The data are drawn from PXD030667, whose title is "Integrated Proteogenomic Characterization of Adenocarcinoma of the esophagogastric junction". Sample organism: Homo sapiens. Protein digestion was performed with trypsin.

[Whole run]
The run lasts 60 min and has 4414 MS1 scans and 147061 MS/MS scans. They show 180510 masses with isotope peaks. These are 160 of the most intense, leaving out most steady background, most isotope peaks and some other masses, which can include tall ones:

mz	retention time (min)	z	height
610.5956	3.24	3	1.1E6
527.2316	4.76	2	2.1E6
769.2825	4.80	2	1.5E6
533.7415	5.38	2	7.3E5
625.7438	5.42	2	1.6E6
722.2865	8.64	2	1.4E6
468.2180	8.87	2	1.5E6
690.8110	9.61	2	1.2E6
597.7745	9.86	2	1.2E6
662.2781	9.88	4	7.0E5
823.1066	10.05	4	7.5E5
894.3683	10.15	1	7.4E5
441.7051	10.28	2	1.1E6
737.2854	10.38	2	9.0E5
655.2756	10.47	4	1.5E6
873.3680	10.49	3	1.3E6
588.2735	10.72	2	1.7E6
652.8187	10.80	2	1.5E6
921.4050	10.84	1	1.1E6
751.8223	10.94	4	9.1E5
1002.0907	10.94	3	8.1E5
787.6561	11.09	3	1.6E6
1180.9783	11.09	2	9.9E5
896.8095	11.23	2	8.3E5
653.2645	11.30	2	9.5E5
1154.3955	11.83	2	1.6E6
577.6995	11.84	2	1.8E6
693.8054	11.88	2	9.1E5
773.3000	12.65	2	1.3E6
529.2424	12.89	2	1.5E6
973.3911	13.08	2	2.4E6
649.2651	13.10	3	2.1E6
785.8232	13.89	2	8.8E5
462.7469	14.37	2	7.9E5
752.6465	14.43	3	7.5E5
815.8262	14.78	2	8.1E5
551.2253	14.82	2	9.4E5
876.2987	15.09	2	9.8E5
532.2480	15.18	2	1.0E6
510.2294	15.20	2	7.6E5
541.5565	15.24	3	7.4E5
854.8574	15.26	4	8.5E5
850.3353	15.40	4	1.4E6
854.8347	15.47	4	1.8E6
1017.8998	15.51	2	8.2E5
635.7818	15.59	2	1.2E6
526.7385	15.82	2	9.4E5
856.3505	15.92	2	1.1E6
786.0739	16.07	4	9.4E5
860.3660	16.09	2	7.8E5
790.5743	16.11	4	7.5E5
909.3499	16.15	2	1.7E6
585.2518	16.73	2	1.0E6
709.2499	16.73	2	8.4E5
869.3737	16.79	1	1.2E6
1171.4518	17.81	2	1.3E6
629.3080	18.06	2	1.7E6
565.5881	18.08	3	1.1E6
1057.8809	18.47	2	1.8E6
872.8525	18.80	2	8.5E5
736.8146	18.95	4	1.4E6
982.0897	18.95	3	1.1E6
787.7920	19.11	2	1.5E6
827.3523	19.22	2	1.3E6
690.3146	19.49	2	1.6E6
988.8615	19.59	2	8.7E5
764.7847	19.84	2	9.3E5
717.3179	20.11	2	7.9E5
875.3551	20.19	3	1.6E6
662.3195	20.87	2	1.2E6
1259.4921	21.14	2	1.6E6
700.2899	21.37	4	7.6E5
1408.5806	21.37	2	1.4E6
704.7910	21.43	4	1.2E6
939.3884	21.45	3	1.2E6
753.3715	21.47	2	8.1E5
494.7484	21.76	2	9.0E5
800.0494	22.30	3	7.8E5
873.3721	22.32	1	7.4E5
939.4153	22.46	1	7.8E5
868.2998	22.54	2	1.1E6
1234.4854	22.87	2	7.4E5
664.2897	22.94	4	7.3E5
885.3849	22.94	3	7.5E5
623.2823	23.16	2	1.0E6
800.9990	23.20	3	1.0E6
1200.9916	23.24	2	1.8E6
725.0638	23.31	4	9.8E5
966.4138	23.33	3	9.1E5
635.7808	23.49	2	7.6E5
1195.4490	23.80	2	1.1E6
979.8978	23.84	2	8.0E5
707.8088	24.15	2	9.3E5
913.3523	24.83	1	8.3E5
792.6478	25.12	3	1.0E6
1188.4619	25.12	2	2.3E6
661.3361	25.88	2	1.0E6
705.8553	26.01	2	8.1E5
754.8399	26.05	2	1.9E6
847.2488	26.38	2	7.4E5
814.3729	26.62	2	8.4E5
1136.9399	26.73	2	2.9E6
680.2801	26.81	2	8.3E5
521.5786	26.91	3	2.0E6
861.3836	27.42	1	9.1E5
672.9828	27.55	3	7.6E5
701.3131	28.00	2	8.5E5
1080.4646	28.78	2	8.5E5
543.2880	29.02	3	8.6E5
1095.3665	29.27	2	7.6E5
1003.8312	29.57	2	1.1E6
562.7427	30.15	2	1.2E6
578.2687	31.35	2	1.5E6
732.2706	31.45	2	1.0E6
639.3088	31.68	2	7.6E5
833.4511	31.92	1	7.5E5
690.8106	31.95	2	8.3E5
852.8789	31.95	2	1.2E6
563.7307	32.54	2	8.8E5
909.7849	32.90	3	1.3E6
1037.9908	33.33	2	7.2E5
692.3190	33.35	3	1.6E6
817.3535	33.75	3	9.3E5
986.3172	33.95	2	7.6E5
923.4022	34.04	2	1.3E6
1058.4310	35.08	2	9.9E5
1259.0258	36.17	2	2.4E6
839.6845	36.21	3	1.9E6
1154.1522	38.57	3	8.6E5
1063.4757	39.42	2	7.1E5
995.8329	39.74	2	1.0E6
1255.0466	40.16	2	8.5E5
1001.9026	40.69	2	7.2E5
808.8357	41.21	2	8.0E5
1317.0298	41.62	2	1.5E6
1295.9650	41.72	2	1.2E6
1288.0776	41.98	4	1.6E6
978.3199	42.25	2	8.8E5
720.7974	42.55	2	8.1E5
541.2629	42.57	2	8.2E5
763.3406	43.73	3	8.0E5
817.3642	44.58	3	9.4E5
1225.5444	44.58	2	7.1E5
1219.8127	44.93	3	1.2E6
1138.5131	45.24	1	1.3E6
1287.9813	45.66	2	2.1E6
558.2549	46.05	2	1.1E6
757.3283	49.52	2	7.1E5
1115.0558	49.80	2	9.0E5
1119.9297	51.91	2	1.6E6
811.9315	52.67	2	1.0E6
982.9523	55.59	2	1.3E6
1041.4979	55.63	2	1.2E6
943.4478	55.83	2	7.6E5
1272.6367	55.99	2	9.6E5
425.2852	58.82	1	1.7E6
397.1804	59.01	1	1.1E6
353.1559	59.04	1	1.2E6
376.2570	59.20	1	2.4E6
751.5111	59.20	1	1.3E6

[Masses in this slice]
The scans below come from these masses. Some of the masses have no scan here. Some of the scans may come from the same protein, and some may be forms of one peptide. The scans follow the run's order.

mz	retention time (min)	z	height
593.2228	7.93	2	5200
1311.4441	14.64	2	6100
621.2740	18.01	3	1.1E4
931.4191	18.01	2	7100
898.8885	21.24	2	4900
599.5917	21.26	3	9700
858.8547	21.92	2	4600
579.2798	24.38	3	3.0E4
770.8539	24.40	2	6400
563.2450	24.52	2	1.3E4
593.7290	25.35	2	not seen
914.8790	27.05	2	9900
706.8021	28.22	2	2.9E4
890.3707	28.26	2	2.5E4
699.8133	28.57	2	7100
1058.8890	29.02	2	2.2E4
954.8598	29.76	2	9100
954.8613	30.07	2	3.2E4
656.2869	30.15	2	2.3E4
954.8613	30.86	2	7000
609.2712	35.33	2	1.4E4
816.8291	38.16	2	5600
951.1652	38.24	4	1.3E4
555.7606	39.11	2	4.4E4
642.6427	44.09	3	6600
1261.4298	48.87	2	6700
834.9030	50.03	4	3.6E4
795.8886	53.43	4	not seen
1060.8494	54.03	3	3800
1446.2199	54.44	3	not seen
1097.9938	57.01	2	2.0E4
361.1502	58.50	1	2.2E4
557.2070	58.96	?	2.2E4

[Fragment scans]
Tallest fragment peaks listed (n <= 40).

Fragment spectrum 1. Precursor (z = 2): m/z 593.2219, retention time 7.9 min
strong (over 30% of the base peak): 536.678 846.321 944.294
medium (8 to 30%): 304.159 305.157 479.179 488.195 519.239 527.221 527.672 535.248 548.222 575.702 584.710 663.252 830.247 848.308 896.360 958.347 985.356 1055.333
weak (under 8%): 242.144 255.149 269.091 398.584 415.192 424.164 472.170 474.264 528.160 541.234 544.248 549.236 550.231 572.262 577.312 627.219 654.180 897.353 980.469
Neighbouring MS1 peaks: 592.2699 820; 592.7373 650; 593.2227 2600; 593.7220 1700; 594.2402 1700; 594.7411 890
Annotation: 846.321 [y7-H3PO4], 944.294 [y7], 536.678 [y8²⁺], 527.672 [y8-H2O²⁺], 830.247 [y6], 548.222 [y4], 304.159 [y2], 1055.333 [y8-NH3], 663.252 [y5], 584.710 [p-NH3²⁺], 528.160 [y8-NH3²⁺], 415.192 [y3-H2O], 242.144 [b2]
Proposed sequence: IQNS[Phospho]DDEER - 99%

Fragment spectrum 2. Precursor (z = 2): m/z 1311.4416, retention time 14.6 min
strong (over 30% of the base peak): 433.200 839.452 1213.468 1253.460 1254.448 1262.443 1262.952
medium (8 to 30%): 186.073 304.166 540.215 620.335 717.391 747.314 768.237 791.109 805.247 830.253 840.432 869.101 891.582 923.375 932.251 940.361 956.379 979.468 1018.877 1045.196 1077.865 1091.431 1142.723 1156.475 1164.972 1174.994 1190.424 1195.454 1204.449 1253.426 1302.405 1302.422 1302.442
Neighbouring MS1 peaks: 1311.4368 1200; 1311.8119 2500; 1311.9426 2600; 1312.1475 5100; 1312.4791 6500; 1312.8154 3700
Annotation: 1262.952 [p-H3PO4²⁺ 13C], 1262.443 [p-H3PO4²⁺], 433.200 [y3], 304.166 [y2], 1302.442 [p-H2O²⁺], 830.253 [y6], 932.251 [b7-H2O]
Proposed sequence: EDKS[Phospho]DQS[Phospho]DDEKIQNS[Phospho]DDEER - 25%; or none of these - 75%

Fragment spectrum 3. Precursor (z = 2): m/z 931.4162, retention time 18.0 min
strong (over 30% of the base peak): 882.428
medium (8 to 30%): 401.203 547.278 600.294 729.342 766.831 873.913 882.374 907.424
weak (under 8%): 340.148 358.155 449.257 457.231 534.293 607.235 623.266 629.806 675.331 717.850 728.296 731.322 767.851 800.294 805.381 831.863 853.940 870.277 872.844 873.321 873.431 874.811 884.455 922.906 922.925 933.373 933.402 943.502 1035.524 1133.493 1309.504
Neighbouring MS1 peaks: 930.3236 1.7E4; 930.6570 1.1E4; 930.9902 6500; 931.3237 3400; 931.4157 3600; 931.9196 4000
Annotation: 882.428 [p-H3PO4²⁺], 766.831 [y12²⁺], 907.424 [y7-H3PO4], 547.278 [y4], 401.203 [b4], 600.294 [b6], 729.342 [b7], 1133.493 [y8], 1035.524 [y8-H3PO4], 675.331 [y5], 731.322 [y11²⁺], 717.850 [y12-H3PO4²⁺], 623.266 [y9-NH3²⁺], 922.906 [p-NH3²⁺]
Proposed sequence: SLEAQAEKYS[Phospho]QKEDR - 99%

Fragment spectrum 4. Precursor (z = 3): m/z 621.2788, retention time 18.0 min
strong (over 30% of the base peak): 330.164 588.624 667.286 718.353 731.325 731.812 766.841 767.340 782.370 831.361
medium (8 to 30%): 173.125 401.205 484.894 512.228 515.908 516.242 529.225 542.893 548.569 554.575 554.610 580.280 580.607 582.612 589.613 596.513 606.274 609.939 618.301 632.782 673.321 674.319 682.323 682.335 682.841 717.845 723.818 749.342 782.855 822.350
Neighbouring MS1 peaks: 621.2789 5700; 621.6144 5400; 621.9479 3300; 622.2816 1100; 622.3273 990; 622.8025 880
The same neutral mass as scan 3, in a different charge state and at about the same time. Recurring here: that scan's b4, y11²⁺ and y12²⁺.
Annotation: 588.624 [p-H3PO4³⁺], 782.370 [y13-H3PO4²⁺], 767.340 [y12²⁺ 13C], 667.286 [y10²⁺], 731.325 [y11²⁺], 766.841 [y12²⁺], 831.361 [y13²⁺], 330.164 [b3], 401.205 [b4], 717.845 [y12-H3PO4²⁺], 618.301 [y10-H3PO4²⁺], 822.350 [y13-H2O²⁺], 682.841 [y11-H3PO4²⁺ 13C], 554.575 [y13³⁺], 682.335 [y11-H3PO4²⁺], 512.228 [b5-NH3]
Proposed sequence: SLEAQAEKYS[Phospho]QKEDR - 90%

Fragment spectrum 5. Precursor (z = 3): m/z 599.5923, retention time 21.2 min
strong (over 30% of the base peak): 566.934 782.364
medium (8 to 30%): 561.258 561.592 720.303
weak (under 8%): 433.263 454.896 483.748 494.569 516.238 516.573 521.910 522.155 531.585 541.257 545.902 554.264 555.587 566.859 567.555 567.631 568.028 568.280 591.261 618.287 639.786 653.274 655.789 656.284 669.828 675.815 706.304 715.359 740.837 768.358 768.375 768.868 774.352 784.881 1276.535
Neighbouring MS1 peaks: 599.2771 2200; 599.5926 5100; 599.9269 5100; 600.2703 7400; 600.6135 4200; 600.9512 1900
Annotation: 566.934 [p-H3PO4³⁺], 720.303 [b11-H3PO4²⁺], 669.828 [y10²⁺], 483.748 [y7²⁺], 541.257 [y8²⁺], 591.261 [b9-H3PO4²⁺], 768.375 [y12-H3PO4²⁺], 618.287 [b5-H3PO4], 655.789 [b10-H3PO4²⁺]
Proposed sequence: YS[Phospho]QKEDRYEEEIK - 99%

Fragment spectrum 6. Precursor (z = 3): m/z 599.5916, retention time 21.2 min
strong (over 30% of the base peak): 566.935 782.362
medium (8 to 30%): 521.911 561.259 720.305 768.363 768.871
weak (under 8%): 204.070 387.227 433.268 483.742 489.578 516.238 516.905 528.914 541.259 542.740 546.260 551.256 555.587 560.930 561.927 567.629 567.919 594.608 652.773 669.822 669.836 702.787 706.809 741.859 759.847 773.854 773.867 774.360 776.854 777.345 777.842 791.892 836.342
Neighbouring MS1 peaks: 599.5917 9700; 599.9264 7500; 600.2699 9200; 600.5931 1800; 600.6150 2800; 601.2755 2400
Same precursor as scan 5 and at about the same time. Shared peaks include scan 5's y7²⁺, y8²⁺ and y10²⁺.
Annotation: 566.935 [p-H3PO4³⁺], 720.305 [b11-H3PO4²⁺], 768.871 [y12-H3PO4²⁺ 13C], 768.363 [y12-H3PO4²⁺], 541.259 [y8²⁺], 483.742 [y7²⁺], 776.854 [b12-H3PO4²⁺], 669.836 [y10²⁺], 489.578 [y11³⁺]
Proposed sequence: YS[Phospho]QKEDRYEEEIK - 99%

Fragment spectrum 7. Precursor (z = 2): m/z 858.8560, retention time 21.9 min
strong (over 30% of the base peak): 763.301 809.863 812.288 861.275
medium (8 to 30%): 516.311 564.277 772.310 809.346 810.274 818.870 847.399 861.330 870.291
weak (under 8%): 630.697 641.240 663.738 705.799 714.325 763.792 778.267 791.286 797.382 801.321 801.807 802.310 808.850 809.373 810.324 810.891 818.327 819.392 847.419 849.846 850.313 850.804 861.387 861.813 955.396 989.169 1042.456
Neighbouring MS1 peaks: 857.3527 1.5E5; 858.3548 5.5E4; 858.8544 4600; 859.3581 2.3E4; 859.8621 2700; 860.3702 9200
Annotation: 809.863 [p-H3PO4²⁺], 763.301 [b14-NH3²⁺], 516.311 [y4], 772.310 [b8-H3PO4], 870.291 [b8], 847.419 [y7], 849.846 [p-H2O²⁺]
Proposed sequence: S[Phospho]ESARGSDSEDEVLR - 25%; or SESARGS[Phospho]DSEDEVLR - 20%; or SES[Phospho]ARGSDSEDEVLR - 15%; or none of these - 40%
The site of the modification is ambiguous.

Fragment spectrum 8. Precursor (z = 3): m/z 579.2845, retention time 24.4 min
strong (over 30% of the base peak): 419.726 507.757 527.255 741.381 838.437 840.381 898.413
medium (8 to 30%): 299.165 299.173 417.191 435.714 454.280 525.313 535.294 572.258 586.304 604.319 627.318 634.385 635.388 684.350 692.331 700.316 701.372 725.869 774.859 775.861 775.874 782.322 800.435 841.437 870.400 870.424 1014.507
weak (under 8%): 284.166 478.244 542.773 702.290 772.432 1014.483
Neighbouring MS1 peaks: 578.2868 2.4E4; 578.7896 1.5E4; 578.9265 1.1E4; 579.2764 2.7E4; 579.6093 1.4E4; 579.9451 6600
Annotation: 838.437 [y8], 898.413 [b8], 419.726 [y8²⁺], 741.381 [y7], 870.424 [a8], 701.372 [b7-H3PO4], 782.322 [b7-NH3], 800.435 [b8-H3PO4], 535.294 [b5], 604.319 [b6-H3PO4], 525.313 [y5], 299.173 [b3], 454.280 [y4], 774.859 [y14-NH3²⁺], 702.290 [b6], 284.166 [y2]
Proposed sequence: AVQVHS[Phospho]PVPSEAGIHK - 99%

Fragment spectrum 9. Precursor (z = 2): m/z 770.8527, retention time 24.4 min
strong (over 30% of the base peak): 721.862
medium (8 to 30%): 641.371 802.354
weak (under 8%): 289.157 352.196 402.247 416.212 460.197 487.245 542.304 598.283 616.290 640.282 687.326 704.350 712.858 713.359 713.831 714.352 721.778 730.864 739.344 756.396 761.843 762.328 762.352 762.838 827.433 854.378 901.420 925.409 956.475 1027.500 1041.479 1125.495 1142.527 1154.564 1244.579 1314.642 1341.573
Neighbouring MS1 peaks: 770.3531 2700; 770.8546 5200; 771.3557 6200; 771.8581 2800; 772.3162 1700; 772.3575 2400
Annotation: 721.862 [p-H3PO4²⁺], 641.371 [y6-H3PO4], 802.354 [b8], 616.290 [b6], 956.475 [y9-H3PO4], 416.212 [b4], 739.344 [y6], 762.352 [p-NH3²⁺], 756.396 [y7-H3PO4], 761.843 [p-H2O²⁺], 925.409 [y8], 827.433 [y8-H3PO4], 487.245 [b5], 1125.495 [y10], 901.420 [b9], 542.304 [y5-H3PO4], 402.247 [y3], 1142.527 [y11-H3PO4], 640.282 [y5], 1027.500 [y10-H3PO4], 687.326 [b7], 289.157 [y2], 854.378 [y7], 1314.642 [y13-H3PO4], 1341.573 [y12], 1154.564 [b12-H3PO4], 1041.479 [b11-H3PO4], 598.283 [b6-H2O]
Proposed sequence: KATDAEADVAS[Phospho]LNR - 99%

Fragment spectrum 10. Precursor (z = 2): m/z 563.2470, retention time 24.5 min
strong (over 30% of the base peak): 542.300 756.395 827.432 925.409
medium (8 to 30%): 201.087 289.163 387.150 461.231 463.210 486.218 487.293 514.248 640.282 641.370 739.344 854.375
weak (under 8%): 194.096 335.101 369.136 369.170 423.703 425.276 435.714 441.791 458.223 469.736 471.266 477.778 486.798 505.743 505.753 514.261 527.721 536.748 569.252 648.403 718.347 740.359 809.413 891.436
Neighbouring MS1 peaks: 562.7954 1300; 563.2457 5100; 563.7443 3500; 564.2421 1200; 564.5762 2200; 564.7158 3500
Relative to scan 9, the neutral mass is about 415.21 Da lighter. Shared peaks include scan 9's y2, y5, y6, y7 and y8. Moved by the same mass: scan 9's b8 to 387.150 (b4 here), b9 to 486.218 (b5 here).
Annotation: 542.300 [y5-H3PO4], 827.432 [y8-H3PO4], 925.409 [y8], 756.395 [y7-H3PO4], 641.370 [y6-H3PO4], 640.282 [y5], 739.344 [y6], 854.375 [y7], 387.150 [b4], 201.087 [b2], 486.218 [b5], 463.210 [y8²⁺], 289.163 [y2], 471.266 [y4-H3PO4], 458.223 [a5], 569.252 [y4], 527.721 [y9²⁺], 369.136 [b4-H2O], 514.261 [p-H3PO4²⁺]
Proposed sequence: AEADVAS[Phospho]LNR - 99%

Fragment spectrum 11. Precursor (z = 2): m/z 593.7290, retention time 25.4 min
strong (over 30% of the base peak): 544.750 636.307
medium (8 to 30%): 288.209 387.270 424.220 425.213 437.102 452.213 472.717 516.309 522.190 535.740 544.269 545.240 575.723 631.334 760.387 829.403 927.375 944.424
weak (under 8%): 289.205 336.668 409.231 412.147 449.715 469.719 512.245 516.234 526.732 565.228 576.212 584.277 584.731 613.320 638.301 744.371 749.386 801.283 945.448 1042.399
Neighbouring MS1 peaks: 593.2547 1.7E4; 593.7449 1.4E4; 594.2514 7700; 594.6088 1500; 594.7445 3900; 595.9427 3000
Annotation: 544.750 [p-H3PO4²⁺], 472.717 [y8-H3PO4²⁺], 631.334 [y5], 829.403 [y7-H3PO4], 944.424 [y8-H3PO4], 387.270 [y3], 516.309 [y4], 760.387 [y6], 927.375 [y7], 584.731 [p-H2O²⁺], 565.228 [y9²⁺], 801.283 [b8-H3PO4], 613.320 [y5-H2O], 516.234 [y9-H3PO4²⁺], 1042.399 [y8]
Proposed sequence: GSDS[Phospho]EDEVLR - 99%

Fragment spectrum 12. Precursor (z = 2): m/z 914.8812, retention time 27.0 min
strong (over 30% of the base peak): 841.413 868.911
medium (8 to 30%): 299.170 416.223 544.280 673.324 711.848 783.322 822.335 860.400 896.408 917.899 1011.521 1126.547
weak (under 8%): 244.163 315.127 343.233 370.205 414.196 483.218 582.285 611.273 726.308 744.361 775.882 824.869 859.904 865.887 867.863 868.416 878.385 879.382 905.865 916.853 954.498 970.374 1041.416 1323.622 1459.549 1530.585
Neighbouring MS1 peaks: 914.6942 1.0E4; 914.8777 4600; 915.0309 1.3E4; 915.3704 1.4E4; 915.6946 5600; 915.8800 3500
Annotation: 299.170 [b3], 822.335 [y15²⁺], 244.163 [y2], 970.374 [y8], 1041.416 [y9], 1530.585 [y14], 370.205 [b4], 1459.549 [y13], 865.887 [p-H3PO4²⁺], 343.233 [y3], 905.865 [p-H2O²⁺]
Proposed sequence: NAIASDSEADS[Phospho]DTEVPK - 50%; or NAIASDSEADSDT[Phospho]EVPK - 35%
The site of the modification is ambiguous.

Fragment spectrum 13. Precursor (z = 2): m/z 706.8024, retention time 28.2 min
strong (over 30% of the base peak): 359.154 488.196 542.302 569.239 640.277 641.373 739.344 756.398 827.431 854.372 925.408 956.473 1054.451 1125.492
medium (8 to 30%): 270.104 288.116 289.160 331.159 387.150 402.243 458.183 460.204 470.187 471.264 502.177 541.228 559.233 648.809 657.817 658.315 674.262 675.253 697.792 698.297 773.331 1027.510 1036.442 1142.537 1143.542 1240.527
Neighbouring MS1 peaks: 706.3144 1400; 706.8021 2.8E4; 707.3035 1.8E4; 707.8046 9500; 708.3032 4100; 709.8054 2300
Against scan 9, the neutral mass is about 128.10 Da lighter. The peaks in common include scan 9's y2, y3, y5, y6, y7, y8 and y10. Shifted by that mass: scan 9's b4 to 288.116 (b3 here), b5 to 359.154 (b4 here), b6 to 488.196 (b5 here), b7 to 559.233 (b6 here), b8 to 674.262 (b7 here).
Annotation: 925.408 [y8], 827.431 [y8-H3PO4], 854.372 [y7], 542.302 [y5-H3PO4], 756.398 [y7-H3PO4], 640.277 [y5], 1054.451 [y9], 569.239 [y4], 641.373 [y6-H3PO4], 956.473 [y9-H3PO4], 488.196 [b5], 1125.492 [y10], 359.154 [b4], 739.344 [y6], 270.104 [b3-H2O], 658.315 [p-H3PO4²⁺ 13C], 470.187 [b5-H2O], 674.262 [b7], 773.331 [b8], 288.116 [b3], 559.233 [b6], 657.817 [p-H3PO4²⁺], 1240.527 [y11], 1036.442 [y9-H2O], 1027.510 [y10-H3PO4], 1143.542 [y11-H3PO4 13C], 460.204 [a5], 1142.537 [y11-H3PO4], 541.228 [b6-H2O], 698.297 [p-NH3²⁺], 289.160 [y2], 387.150 [int DAEA], 697.792 [p-H2O²⁺], 402.243 [y3], 471.264 [y4-H3PO4], 331.159 [a4]
Proposed sequence: ATDAEADVAS[Phospho]LNR - 99%

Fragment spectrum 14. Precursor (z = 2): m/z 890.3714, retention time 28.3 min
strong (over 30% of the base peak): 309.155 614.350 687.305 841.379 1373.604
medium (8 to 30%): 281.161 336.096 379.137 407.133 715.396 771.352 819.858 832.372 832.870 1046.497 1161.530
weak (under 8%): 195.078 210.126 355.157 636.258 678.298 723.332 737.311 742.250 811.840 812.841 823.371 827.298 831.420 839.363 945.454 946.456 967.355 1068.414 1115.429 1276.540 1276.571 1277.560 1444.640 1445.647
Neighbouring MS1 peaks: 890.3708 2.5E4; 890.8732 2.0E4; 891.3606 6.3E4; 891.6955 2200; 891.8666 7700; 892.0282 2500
Annotation: 841.379 [p-H3PO4²⁺], 687.305 [y12²⁺], 1373.604 [y12], 614.350 [y5], 309.155 [b4-H3PO4], 771.352 [y14²⁺], 407.133 [b4], 715.396 [y6], 1046.497 [y9], 336.096 [b3], 379.137 [a4], 1161.530 [y10], 678.298 [y12-H2O²⁺], 636.258 [b7-H3PO4], 1445.647 [y13 13C], 967.355 [b10-H3PO4], 737.311 [b8-H3PO4], 1068.414 [b11-H3PO4], 1444.640 [y13], 1276.540 [y11], 945.454 [y8]
Proposed sequence: AS[Phospho]PAPDDTDDTPQELK - 99%

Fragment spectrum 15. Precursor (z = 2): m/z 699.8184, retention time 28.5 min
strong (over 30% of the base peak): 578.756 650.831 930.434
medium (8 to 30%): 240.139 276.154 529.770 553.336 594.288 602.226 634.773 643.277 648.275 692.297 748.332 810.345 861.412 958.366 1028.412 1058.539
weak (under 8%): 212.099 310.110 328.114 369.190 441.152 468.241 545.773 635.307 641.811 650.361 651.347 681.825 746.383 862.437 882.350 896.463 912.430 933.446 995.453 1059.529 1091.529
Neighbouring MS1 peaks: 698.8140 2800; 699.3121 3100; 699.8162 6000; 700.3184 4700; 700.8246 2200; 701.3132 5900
Annotation: 650.831 [p-H3PO4²⁺], 578.756 [y9²⁺], 930.434 [y8-H3PO4], 748.332 [y6], 1028.412 [y8], 553.336 [b5-H3PO4], 529.770 [y9-H3PO4²⁺], 1058.539 [y9-H3PO4], 861.412 [y7], 594.288 [y10-H3PO4²⁺], 276.154 [y2], 643.277 [y10²⁺], 896.463 [b8-H3PO4]
Proposed sequence: LEKS[Phospho]IDDLEEK - 99%

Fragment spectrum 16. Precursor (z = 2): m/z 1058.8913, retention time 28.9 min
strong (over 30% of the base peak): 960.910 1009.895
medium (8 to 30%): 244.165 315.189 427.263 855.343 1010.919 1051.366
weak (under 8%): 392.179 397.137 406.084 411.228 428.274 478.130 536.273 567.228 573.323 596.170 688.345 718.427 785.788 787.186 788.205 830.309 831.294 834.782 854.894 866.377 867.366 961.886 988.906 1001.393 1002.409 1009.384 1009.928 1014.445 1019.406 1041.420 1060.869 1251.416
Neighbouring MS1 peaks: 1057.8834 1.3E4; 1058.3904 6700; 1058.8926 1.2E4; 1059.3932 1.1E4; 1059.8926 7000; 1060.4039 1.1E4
Annotation: 1009.895 [p-H3PO4²⁺], 244.165 [y2], 427.263 [b4], 855.343 [y7], 573.323 [y5], 688.345 [y6], 1041.420 [y9]
Proposed sequence: KNAIAS[Phospho]DS[Phospho]EADS[Phospho]DTEVPK - 65%; or none of these - 35%

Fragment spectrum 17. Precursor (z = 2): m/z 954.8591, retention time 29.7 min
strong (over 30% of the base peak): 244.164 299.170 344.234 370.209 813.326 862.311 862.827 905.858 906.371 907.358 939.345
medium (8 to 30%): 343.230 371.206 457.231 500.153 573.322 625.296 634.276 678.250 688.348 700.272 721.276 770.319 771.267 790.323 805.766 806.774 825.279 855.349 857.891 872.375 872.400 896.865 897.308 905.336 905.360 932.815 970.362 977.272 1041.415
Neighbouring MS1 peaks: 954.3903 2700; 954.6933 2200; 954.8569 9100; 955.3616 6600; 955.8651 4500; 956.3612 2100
Annotation: 299.170 [b3], 244.164 [y2], 813.326 [y15-H3PO4²⁺], 905.858 [p-H3PO4²⁺], 370.209 [b4], 862.311 [y15²⁺], 939.345 [b9], 1041.415 [y9], 343.230 [y3], 872.400 [y8-H3PO4], 855.349 [y7], 805.766 [y14²⁺], 688.348 [y6], 678.250 [y12-NH3²⁺], 770.319 [b8-H3PO4], 970.362 [y8], 573.322 [y5], 721.276 [y13-H3PO4²⁺]
Proposed sequence: NAIAS[Phospho]DSEADS[Phospho]DTEVPK - 55%; or NAIASDS[Phospho]EADS[Phospho]DTEVPK - 40%
The site of the modification is ambiguous.

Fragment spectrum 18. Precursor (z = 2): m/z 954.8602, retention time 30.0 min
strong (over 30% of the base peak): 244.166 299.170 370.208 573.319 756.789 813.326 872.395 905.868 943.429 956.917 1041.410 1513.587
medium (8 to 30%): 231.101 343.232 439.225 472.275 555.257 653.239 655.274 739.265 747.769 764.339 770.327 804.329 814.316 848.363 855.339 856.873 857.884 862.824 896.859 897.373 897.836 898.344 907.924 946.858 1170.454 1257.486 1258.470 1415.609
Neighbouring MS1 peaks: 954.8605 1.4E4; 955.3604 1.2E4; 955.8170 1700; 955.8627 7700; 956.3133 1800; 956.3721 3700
Annotation: 813.326 [y15-H3PO4²⁺], 1041.410 [y9], 905.868 [p-H3PO4²⁺], 573.319 [y5], 756.789 [y14-H3PO4²⁺], 299.170 [b3], 244.166 [y2], 943.429 [y9-H3PO4], 370.208 [b4], 872.395 [y8-H3PO4], 855.339 [y7], 343.232 [y3], 770.327 [b8-H3PO4], 898.344 [y16²⁺ 13C], 1257.486 [y11], 897.836 [y16²⁺], 739.265 [b7], 439.225 [b5-H3PO4], 472.275 [y4], 1170.454 [y10]
Proposed sequence: NAIAS[Phospho]DSEADS[Phospho]DTEVPK - 95%

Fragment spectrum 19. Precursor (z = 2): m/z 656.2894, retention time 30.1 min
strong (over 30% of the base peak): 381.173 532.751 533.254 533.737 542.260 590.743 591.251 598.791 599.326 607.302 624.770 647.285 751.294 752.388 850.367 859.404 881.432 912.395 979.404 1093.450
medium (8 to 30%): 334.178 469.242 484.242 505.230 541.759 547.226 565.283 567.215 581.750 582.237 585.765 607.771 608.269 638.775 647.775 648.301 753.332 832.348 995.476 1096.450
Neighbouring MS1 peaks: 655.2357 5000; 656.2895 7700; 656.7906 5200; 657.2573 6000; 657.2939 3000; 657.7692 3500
Annotation: 979.404 [b9], 850.367 [b8], 881.432 [b9-H3PO4], 752.388 [b8-H3PO4], 607.302 [p-H3PO4²⁺], 751.294 [b7], 647.285 [p-H2O²⁺], 1093.450 [b10], 590.743 [b11²⁺], 995.476 [b10-H3PO4], 647.775 [p-NH3²⁺], 582.237 [b11-NH3²⁺], 541.759 [b11-H3PO4²⁺], 567.215 [b5], 832.348 [b8-H2O], 1096.450 [y10], 469.242 [b5-H3PO4], 547.226 [b10²⁺]
Proposed sequence: KSPSS[Phospho]PSVENSI - 65%; or KSPS[Phospho]SPSVENSI - 20%; or KS[Phospho]PSSPSVENSI - 15%
The site of the modification is ambiguous.

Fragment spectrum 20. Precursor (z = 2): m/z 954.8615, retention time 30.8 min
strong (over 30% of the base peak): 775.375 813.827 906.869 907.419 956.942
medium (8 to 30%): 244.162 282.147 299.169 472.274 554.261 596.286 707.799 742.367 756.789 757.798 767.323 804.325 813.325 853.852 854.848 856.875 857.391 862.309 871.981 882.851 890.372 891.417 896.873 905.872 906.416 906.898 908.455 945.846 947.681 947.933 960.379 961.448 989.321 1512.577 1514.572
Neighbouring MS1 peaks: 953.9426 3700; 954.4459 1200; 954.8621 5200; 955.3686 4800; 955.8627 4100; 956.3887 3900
Same precursor as scan 18. A modification may sit on another residue here, which would move the fragments between the two sites. The peaks in common include that scan's b3, y2 and y4.
Annotation: 775.375 [y7], 813.827 [y15-H3PO4²⁺ 13C], 905.872 [p-H3PO4²⁺], 813.325 [y15-H3PO4²⁺], 299.169 [b3], 472.274 [y4], 244.162 [y2], 862.309 [y15²⁺], 961.448 [y9], 1512.577 [y14-H3PO4], 554.261 [b6-H3PO4], 756.789 [y14-H3PO4²⁺], 945.846 [p-H2O²⁺], 282.147 [b3-NH3]
Proposed sequence: NAIAS[Phospho]DS[Phospho]EADSDTEVPK - 90%

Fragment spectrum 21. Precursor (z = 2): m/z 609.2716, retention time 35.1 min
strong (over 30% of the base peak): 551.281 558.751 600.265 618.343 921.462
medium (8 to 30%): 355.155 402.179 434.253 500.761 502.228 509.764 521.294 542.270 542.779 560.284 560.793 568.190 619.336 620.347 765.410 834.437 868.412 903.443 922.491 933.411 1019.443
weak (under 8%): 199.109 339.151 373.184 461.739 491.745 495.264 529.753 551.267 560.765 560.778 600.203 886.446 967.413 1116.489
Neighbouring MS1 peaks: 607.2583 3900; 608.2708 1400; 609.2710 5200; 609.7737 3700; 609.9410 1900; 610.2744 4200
Annotation: 618.343 [y6], 558.751 [y10²⁺], 921.462 [y9-H3PO4], 600.265 [p-H2O²⁺], 834.437 [y8-H3PO4], 560.284 [p-H3PO4²⁺], 502.228 [b5-H3PO4], 1019.443 [y9], 509.764 [y10-H3PO4²⁺], 765.410 [y7], 355.155 [b4-H3PO4], 521.294 [y5], 434.253 [y4], 600.203 [b5], 199.109 [b2], 1116.489 [y10]
Proposed sequence: TPSS[Phospho]FPSSLSK - 85%; or TPS[Phospho]SFPSSLSK - 10%
The site of the modification is ambiguous.

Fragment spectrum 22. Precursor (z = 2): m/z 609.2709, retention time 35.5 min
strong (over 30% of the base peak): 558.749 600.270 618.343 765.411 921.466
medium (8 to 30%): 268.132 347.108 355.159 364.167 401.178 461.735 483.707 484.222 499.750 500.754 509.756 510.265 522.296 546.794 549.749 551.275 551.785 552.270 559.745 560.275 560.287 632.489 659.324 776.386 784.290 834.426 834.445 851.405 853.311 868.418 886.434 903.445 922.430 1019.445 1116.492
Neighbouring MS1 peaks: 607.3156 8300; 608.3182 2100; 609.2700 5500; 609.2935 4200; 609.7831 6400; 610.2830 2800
Same precursor as scan 21 and at about the same time. Shared peaks include scan 21's y6, y7, y9, y10 and y10²⁺.
Annotation: 558.749 [y10²⁺], 618.343 [y6], 921.466 [y9-H3PO4], 600.270 [p-H2O²⁺], 765.411 [y7], 355.159 [b4-H3PO4], 886.434 [b9-H3PO4], 560.287 [p-H3PO4²⁺], 784.290 [b7], 1116.492 [y10], 549.749 [y10-H2O²⁺], 1019.445 [y9], 853.311 [b8-H2O]
Proposed sequence: TPSS[Phospho]FPSSLSK - 85%; or TPS[Phospho]SFPSSLSK - 15%
The site of the modification is ambiguous.

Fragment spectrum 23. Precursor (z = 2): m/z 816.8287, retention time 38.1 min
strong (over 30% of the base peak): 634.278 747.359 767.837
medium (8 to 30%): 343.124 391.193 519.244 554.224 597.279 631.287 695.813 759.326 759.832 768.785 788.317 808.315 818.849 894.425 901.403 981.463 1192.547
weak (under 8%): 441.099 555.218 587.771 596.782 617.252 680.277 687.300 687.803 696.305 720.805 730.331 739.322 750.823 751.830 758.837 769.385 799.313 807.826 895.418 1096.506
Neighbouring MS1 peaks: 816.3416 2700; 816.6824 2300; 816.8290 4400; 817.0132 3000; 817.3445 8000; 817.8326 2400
Annotation: 767.837 [p-H3PO4²⁺], 634.278 [y5], 747.359 [y6], 981.463 [y8], 894.425 [y7], 808.315 [p-NH3²⁺], 1192.547 [y10], 695.813 [y12-H3PO4²⁺], 391.193 [y3], 343.124 [b4-H3PO4], 519.244 [y4], 901.403 [b9-H3PO4], 788.317 [y13²⁺], 631.287 [y11-H3PO4²⁺], 554.224 [b6-H3PO4], 680.277 [y11²⁺], 807.826 [p-H2O²⁺], 739.322 [y13-H3PO4²⁺], 596.782 [y10²⁺], 441.099 [b4], 617.252 [y5-NH3], 587.771 [y10-H2O²⁺], 730.331 [y6-NH3]
Proposed sequence: GSES[Phospho]PNSFLDQESR - 99%

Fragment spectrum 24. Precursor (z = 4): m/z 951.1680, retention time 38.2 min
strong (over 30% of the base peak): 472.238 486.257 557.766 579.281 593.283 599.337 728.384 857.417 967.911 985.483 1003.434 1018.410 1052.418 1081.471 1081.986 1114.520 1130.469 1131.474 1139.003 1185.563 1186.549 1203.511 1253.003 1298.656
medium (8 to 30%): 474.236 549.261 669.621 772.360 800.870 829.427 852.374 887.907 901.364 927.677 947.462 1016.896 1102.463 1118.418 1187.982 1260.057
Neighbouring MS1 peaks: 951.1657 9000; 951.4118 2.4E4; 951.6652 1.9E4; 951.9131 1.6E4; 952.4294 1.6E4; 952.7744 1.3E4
Annotation: 1185.563 [y10], 557.766 [y9²⁺], 1131.474 [y19-NH3²⁺], 1114.520 [y9], 593.283 [y10²⁺], 1260.057 [b22-H3PO4²⁺]
Proposed sequence: EELAS[Phospho]C[Carbamidomethyl]ARTLALQC[Carbamidomethyl]AM[Oxidation]KDPQSC[Carbamidomethyl]ALS[Phospho]ALTLC[Carbamidomethyl]EK - 25%; or EELAS[Phospho]C[Carbamidomethyl]ARTLALQC[Carbamidomethyl]AM[Oxidation]KDPQSC[Carbamidomethyl]ALSALT[Phospho]LC[Carbamidomethyl]EK - 10%; or EELASC[Carbamidomethyl]ART[Phospho]LALQC[Carbamidomethyl]AM[Oxidation]KDPQSC[Carbamidomethyl]ALS[Phospho]ALTLC[Carbamidomethyl]EK - 5%; or none of these - 60%
The site of the modification is ambiguous.

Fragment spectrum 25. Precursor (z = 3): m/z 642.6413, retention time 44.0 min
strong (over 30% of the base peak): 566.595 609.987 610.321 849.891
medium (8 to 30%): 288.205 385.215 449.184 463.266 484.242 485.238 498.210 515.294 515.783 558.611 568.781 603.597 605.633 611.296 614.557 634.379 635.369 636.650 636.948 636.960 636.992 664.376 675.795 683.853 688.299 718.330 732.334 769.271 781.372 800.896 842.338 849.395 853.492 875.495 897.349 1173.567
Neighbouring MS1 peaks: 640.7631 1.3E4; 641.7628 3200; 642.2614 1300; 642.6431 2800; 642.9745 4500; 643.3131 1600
Annotation: 610.321 [p-H3PO4³⁺ 13C], 609.987 [p-H3PO4³⁺], 515.294 [y10²⁺], 769.271 [b6], 463.266 [y4], 849.395 [b15²⁺], 732.334 [b13²⁺], 875.495 [y8], 675.795 [b12²⁺], 636.650 [p-H2O³⁺], 897.349 [b7], 449.184 [b7²⁺], 385.215 [b3], 636.960 [p-NH3³⁺]
Proposed sequence: RLDS[Phospho]C[Carbamidomethyl]GKPGELGLPHPL - 60%; or none of these - 40%

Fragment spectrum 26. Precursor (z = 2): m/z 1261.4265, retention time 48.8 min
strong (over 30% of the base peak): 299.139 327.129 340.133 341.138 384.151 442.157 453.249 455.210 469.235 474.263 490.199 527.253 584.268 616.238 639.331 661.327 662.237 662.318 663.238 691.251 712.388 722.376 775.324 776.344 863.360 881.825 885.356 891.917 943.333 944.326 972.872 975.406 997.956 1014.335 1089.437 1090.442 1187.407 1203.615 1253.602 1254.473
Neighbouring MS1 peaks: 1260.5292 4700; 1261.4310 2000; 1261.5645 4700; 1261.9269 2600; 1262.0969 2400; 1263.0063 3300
Annotation: 384.151 [b3], 442.157 [int YYD], 775.324 [b6], 1090.442 [y9-H3PO4 13C], 1187.407 [y9], 662.237 [b5], 776.344 [y6], 1089.437 [y9-H3PO4], 661.327 [y5], 881.825 [y14-H3PO4²⁺], 943.333 [y7]
Proposed sequence: GYYYDLDDS[Phospho]YDES[Phospho]DEEEVR - 60%; or GYYYDLDDSY[Phospho]DES[Phospho]DEEEVR - 20%; or GYYYDLDDS[Phospho]Y[Phospho]DESDEEEVR - 5%
The site of the modification is ambiguous.

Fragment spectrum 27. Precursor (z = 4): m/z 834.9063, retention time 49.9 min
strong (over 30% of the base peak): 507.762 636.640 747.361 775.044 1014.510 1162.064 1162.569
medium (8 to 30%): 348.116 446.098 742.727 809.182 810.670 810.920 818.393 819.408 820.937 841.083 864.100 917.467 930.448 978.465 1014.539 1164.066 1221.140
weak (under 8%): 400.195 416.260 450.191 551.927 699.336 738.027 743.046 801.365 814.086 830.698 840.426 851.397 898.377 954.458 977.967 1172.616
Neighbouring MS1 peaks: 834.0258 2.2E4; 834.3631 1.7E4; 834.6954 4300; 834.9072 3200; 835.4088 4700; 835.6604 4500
Annotation: 775.044 [b22³⁺], 507.762 [y10²⁺], 1014.510 [y10], 1162.569 [b22²⁺ 13C], 636.640 [b17³⁺], 747.361 [y7], 1162.064 [b22²⁺], 818.393 [y8], 864.100 [b25³⁺], 348.116 [b5-NH3²⁺], 917.467 [y9], 400.195 [b7-H3PO4²⁺], 699.336 [b19³⁺], 954.458 [b17²⁺], 416.260 [y4], 840.426 [b24³⁺], 801.365 [y8-NH3]
Proposed sequence: RLDS[Phospho]C[Carbamidomethyl]GKPGELGLPHPLSTGGLPVASEDGALR - 85%; or none of these - 15%

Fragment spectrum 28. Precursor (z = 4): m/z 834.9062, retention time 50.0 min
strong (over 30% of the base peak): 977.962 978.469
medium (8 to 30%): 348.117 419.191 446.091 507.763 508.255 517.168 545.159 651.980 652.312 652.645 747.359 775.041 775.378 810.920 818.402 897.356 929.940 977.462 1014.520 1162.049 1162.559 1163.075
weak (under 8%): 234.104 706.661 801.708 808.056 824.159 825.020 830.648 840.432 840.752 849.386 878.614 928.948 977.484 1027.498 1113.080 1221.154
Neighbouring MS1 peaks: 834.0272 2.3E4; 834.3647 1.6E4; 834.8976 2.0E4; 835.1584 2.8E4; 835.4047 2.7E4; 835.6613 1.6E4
Annotation: 1162.559 [b22²⁺ 13C], 775.378 [b22³⁺ 13C], 348.117 [b5-NH3²⁺], 747.359 [y7], 507.763 [y10²⁺], 1014.520 [y10], 818.402 [y8], 775.041 [b22³⁺], 897.356 [b7], 1162.049 [b22²⁺], 849.386 [b15²⁺], 840.432 [b24³⁺], 830.648 [p-NH3⁴⁺], 1113.080 [b22-H3PO4²⁺]
Proposed sequence: RLDS[Phospho]C[Carbamidomethyl]GKPGELGLPHPLSTGGLPVASEDGALR - 40%; or RLDSC[Carbamidomethyl]GKPGELGLPHPLS[Phospho]TGGLPVASEDGALR - 10%; or RLDSC[Carbamidomethyl]GKPGELGLPHPLST[Phospho]GGLPVASEDGALR - 5%; or none of these - 45%
The site of the modification is ambiguous.

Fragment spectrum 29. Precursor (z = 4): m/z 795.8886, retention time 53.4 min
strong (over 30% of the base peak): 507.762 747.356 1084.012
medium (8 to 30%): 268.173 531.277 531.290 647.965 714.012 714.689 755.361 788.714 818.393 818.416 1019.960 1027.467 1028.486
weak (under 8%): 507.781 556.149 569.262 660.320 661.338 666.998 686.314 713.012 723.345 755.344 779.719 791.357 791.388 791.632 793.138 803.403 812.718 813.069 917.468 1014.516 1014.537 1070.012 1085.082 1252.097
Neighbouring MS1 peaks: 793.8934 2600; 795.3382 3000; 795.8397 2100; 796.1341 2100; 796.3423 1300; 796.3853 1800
Annotation: 507.762 [y10²⁺], 1084.012 [b21²⁺], 747.356 [y7], 818.393 [y8], 1027.467 [b20²⁺], 755.361 [b22³⁺], 531.290 [y5], 1014.516 [y10], 791.632 [p-NH3⁴⁺], 755.344 [y15²⁺], 791.388 [p-H2O⁴⁺], 660.320 [y6], 917.468 [y9], 1252.097 [b25-H2O²⁺]
Proposed sequence: LDSC[Carbamidomethyl]GKPGELGLPHPLS[Phospho]TGGLPVASEDGALR - 35%; or LDS[Phospho]C[Carbamidomethyl]GKPGELGLPHPLSTGGLPVASEDGALR - 25%; or LDSC[Carbamidomethyl]GKPGELGLPHPLST[Phospho]GGLPVASEDGALR - 25%
The site of the modification is ambiguous.

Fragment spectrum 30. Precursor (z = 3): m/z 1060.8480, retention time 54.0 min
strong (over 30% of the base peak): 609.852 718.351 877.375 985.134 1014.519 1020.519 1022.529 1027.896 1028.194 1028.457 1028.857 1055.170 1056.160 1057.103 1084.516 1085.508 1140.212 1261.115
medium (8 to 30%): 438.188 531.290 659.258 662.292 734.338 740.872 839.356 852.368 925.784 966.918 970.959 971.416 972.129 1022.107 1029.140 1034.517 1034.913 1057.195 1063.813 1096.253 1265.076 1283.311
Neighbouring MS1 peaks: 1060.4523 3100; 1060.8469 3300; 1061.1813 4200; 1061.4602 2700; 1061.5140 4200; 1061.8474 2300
Annotation: 1014.519 [y10], 1028.194 [p-H3PO4³⁺], 1261.115 [b25²⁺], 1022.529 [y21²⁺], 1055.170 [p-NH3³⁺], 531.290 [y5]
Proposed sequence: LDS[Phospho]C[Carbamidomethyl]GKPGELGLPHPLSTGGLPVASEDGALR - 30%; or LDSC[Carbamidomethyl]GKPGELGLPHPLS[Phospho]TGGLPVASEDGALR - 20%; or LDSC[Carbamidomethyl]GKPGELGLPHPLST[Phospho]GGLPVASEDGALR - 10%; or none of these - 40%
The site of the modification is ambiguous.

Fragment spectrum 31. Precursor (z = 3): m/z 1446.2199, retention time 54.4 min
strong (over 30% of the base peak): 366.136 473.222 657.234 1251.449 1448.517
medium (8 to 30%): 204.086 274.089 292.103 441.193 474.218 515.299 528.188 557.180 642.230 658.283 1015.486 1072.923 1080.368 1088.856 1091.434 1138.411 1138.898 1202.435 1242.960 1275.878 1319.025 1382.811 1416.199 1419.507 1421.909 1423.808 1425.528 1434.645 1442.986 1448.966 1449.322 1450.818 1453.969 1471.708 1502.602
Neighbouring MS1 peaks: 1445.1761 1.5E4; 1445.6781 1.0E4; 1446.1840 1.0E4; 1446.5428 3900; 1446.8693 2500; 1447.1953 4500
Annotation: no assignments
Proposed sequence: unidentified

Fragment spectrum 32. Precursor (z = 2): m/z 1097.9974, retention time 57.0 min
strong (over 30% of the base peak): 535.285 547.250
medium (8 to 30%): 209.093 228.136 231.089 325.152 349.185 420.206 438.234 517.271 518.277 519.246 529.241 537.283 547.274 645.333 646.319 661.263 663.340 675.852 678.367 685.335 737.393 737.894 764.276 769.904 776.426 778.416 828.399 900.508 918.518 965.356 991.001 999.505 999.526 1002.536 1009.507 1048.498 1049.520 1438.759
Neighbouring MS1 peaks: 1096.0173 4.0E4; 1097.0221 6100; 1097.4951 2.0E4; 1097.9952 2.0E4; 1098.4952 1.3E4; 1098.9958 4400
Annotation: no assignments
Proposed sequence: unknown

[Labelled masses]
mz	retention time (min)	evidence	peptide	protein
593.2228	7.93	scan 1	IQNS[Phospho]DDEER	LEO1
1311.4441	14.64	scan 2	EDKS[Phospho]DQS[Phospho]DDEKIQNS[Phospho]DDEER (only a guess)	LEO1, if the peptide is right
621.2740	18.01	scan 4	SLEAQAEKYS[Phospho]QKEDR	TPM1
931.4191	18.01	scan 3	SLEAQAEKYS[Phospho]QKEDR	TPM1
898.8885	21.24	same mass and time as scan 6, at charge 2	YS[Phospho]QKEDRYEEEIK	TPM1
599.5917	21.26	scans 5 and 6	YS[Phospho]QKEDRYEEEIK	TPM1
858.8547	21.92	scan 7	S[Phospho]ESARGSDSEDEVLR (only a guess)	LEO1, if the peptide is right
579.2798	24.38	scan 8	AVQVHS[Phospho]PVPSEAGIHK	CNK3/IPCEF1 (or a close relative)
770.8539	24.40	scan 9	KATDAEADVAS[Phospho]LNR	TPM1 (or a close relative)
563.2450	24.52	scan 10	AEADVAS[Phospho]LNR	TPM1 (or a close relative)
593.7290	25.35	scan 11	GSDS[Phospho]EDEVLR	LEO1
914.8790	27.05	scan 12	NAIASDSEADS[Phospho]DTEVPK (site uncertain)	LEO1
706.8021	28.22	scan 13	ATDAEADVAS[Phospho]LNR	TPM1 (or a close relative)
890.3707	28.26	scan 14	AS[Phospho]PAPDDTDDTPQELK	CNK3/IPCEF1 (or a close relative)
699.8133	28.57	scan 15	LEKS[Phospho]IDDLEEK	a variant or close relative of TPM1
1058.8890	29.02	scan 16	KNAIAS[Phospho]DS[Phospho]EADS[Phospho]DTEVPK (uncertain)	LEO1, if the peptide is right
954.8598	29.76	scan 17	NAIAS[Phospho]DSEADS[Phospho]DTEVPK (site uncertain)	LEO1
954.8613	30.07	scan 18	NAIAS[Phospho]DSEADS[Phospho]DTEVPK	LEO1
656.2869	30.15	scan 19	KSPSS[Phospho]PSVENSI (site uncertain)	CNK3/IPCEF1 (or a close relative)
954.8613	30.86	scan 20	NAIAS[Phospho]DS[Phospho]EADSDTEVPK	LEO1
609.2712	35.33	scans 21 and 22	TPSS[Phospho]FPSSLSK (site uncertain)	CNK3/IPCEF1 (or a close relative)
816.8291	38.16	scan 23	GSES[Phospho]PNSFLDQESR	CNK3/IPCEF1 (or a close relative)
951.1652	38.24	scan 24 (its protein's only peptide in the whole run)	EELAS[Phospho]C[Carbamidomethyl]ARTLALQC[Carbamidomethyl]AM[Oxidation]KDPQSC[Carbamidomethyl]ALS[Phospho]ALTLC[Carbamidomethyl]EK (only a guess)	ZSWIM5, if the peptide is right (rests on one peptide)
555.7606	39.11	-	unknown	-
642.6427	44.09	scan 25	RLDS[Phospho]C[Carbamidomethyl]GKPGELGLPHPL (uncertain)	SLC41A3, if the peptide is right
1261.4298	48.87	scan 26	GYYYDLDDS[Phospho]YDES[Phospho]DEEEVR (site uncertain)	GSE1
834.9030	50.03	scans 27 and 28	RLDS[Phospho]C[Carbamidomethyl]GKPGELGLPHPLSTGGLPVASEDGALR	SLC41A3
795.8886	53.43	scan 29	LDSC[Carbamidomethyl]GKPGELGLPHPLS[Phospho]TGGLPVASEDGALR (site uncertain)	SLC41A3
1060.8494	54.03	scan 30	LDS[Phospho]C[Carbamidomethyl]GKPGELGLPHPLSTGGLPVASEDGALR (only a guess)	SLC41A3, if the peptide is right
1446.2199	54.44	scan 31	unknown	-
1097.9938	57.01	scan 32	unknown	-
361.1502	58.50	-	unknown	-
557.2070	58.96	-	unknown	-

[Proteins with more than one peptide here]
- Scans 1, 11, 12, 17, 18 and 20: 3 peptides of RNA polymerase-associated protein LEO1 (LEO1, Q8WVC0). These scans cover residues 159-167, 276-285 and 290-306 of its 666 residues. Scans 2, 7 and 16 may belong here too.
- Scans 3, 4, 5, 6, 9, 10, 13 and 15: 6 peptides of Tropomyosin alpha-1 chain (TPM1, P09493) or of its close relatives.
- Scans 8, 14, 19, 21, 22 and 23: 5 peptides of CNK3/IPCEF1 fusion protein (CNK3/IPCEF1, G9CGD6). These scans cover residues 380-393, 668-678, 703-718 and 872-899 of its 899 residues. Each could also come from a close relative.
- Scans 27 and 29: 2 peptides of Solute carrier family 41 member 3 (SLC41A3, Q96GZ6). These scans cover residues 10-41 of its 507 residues. Scans 25, 28 and 30 may belong here too.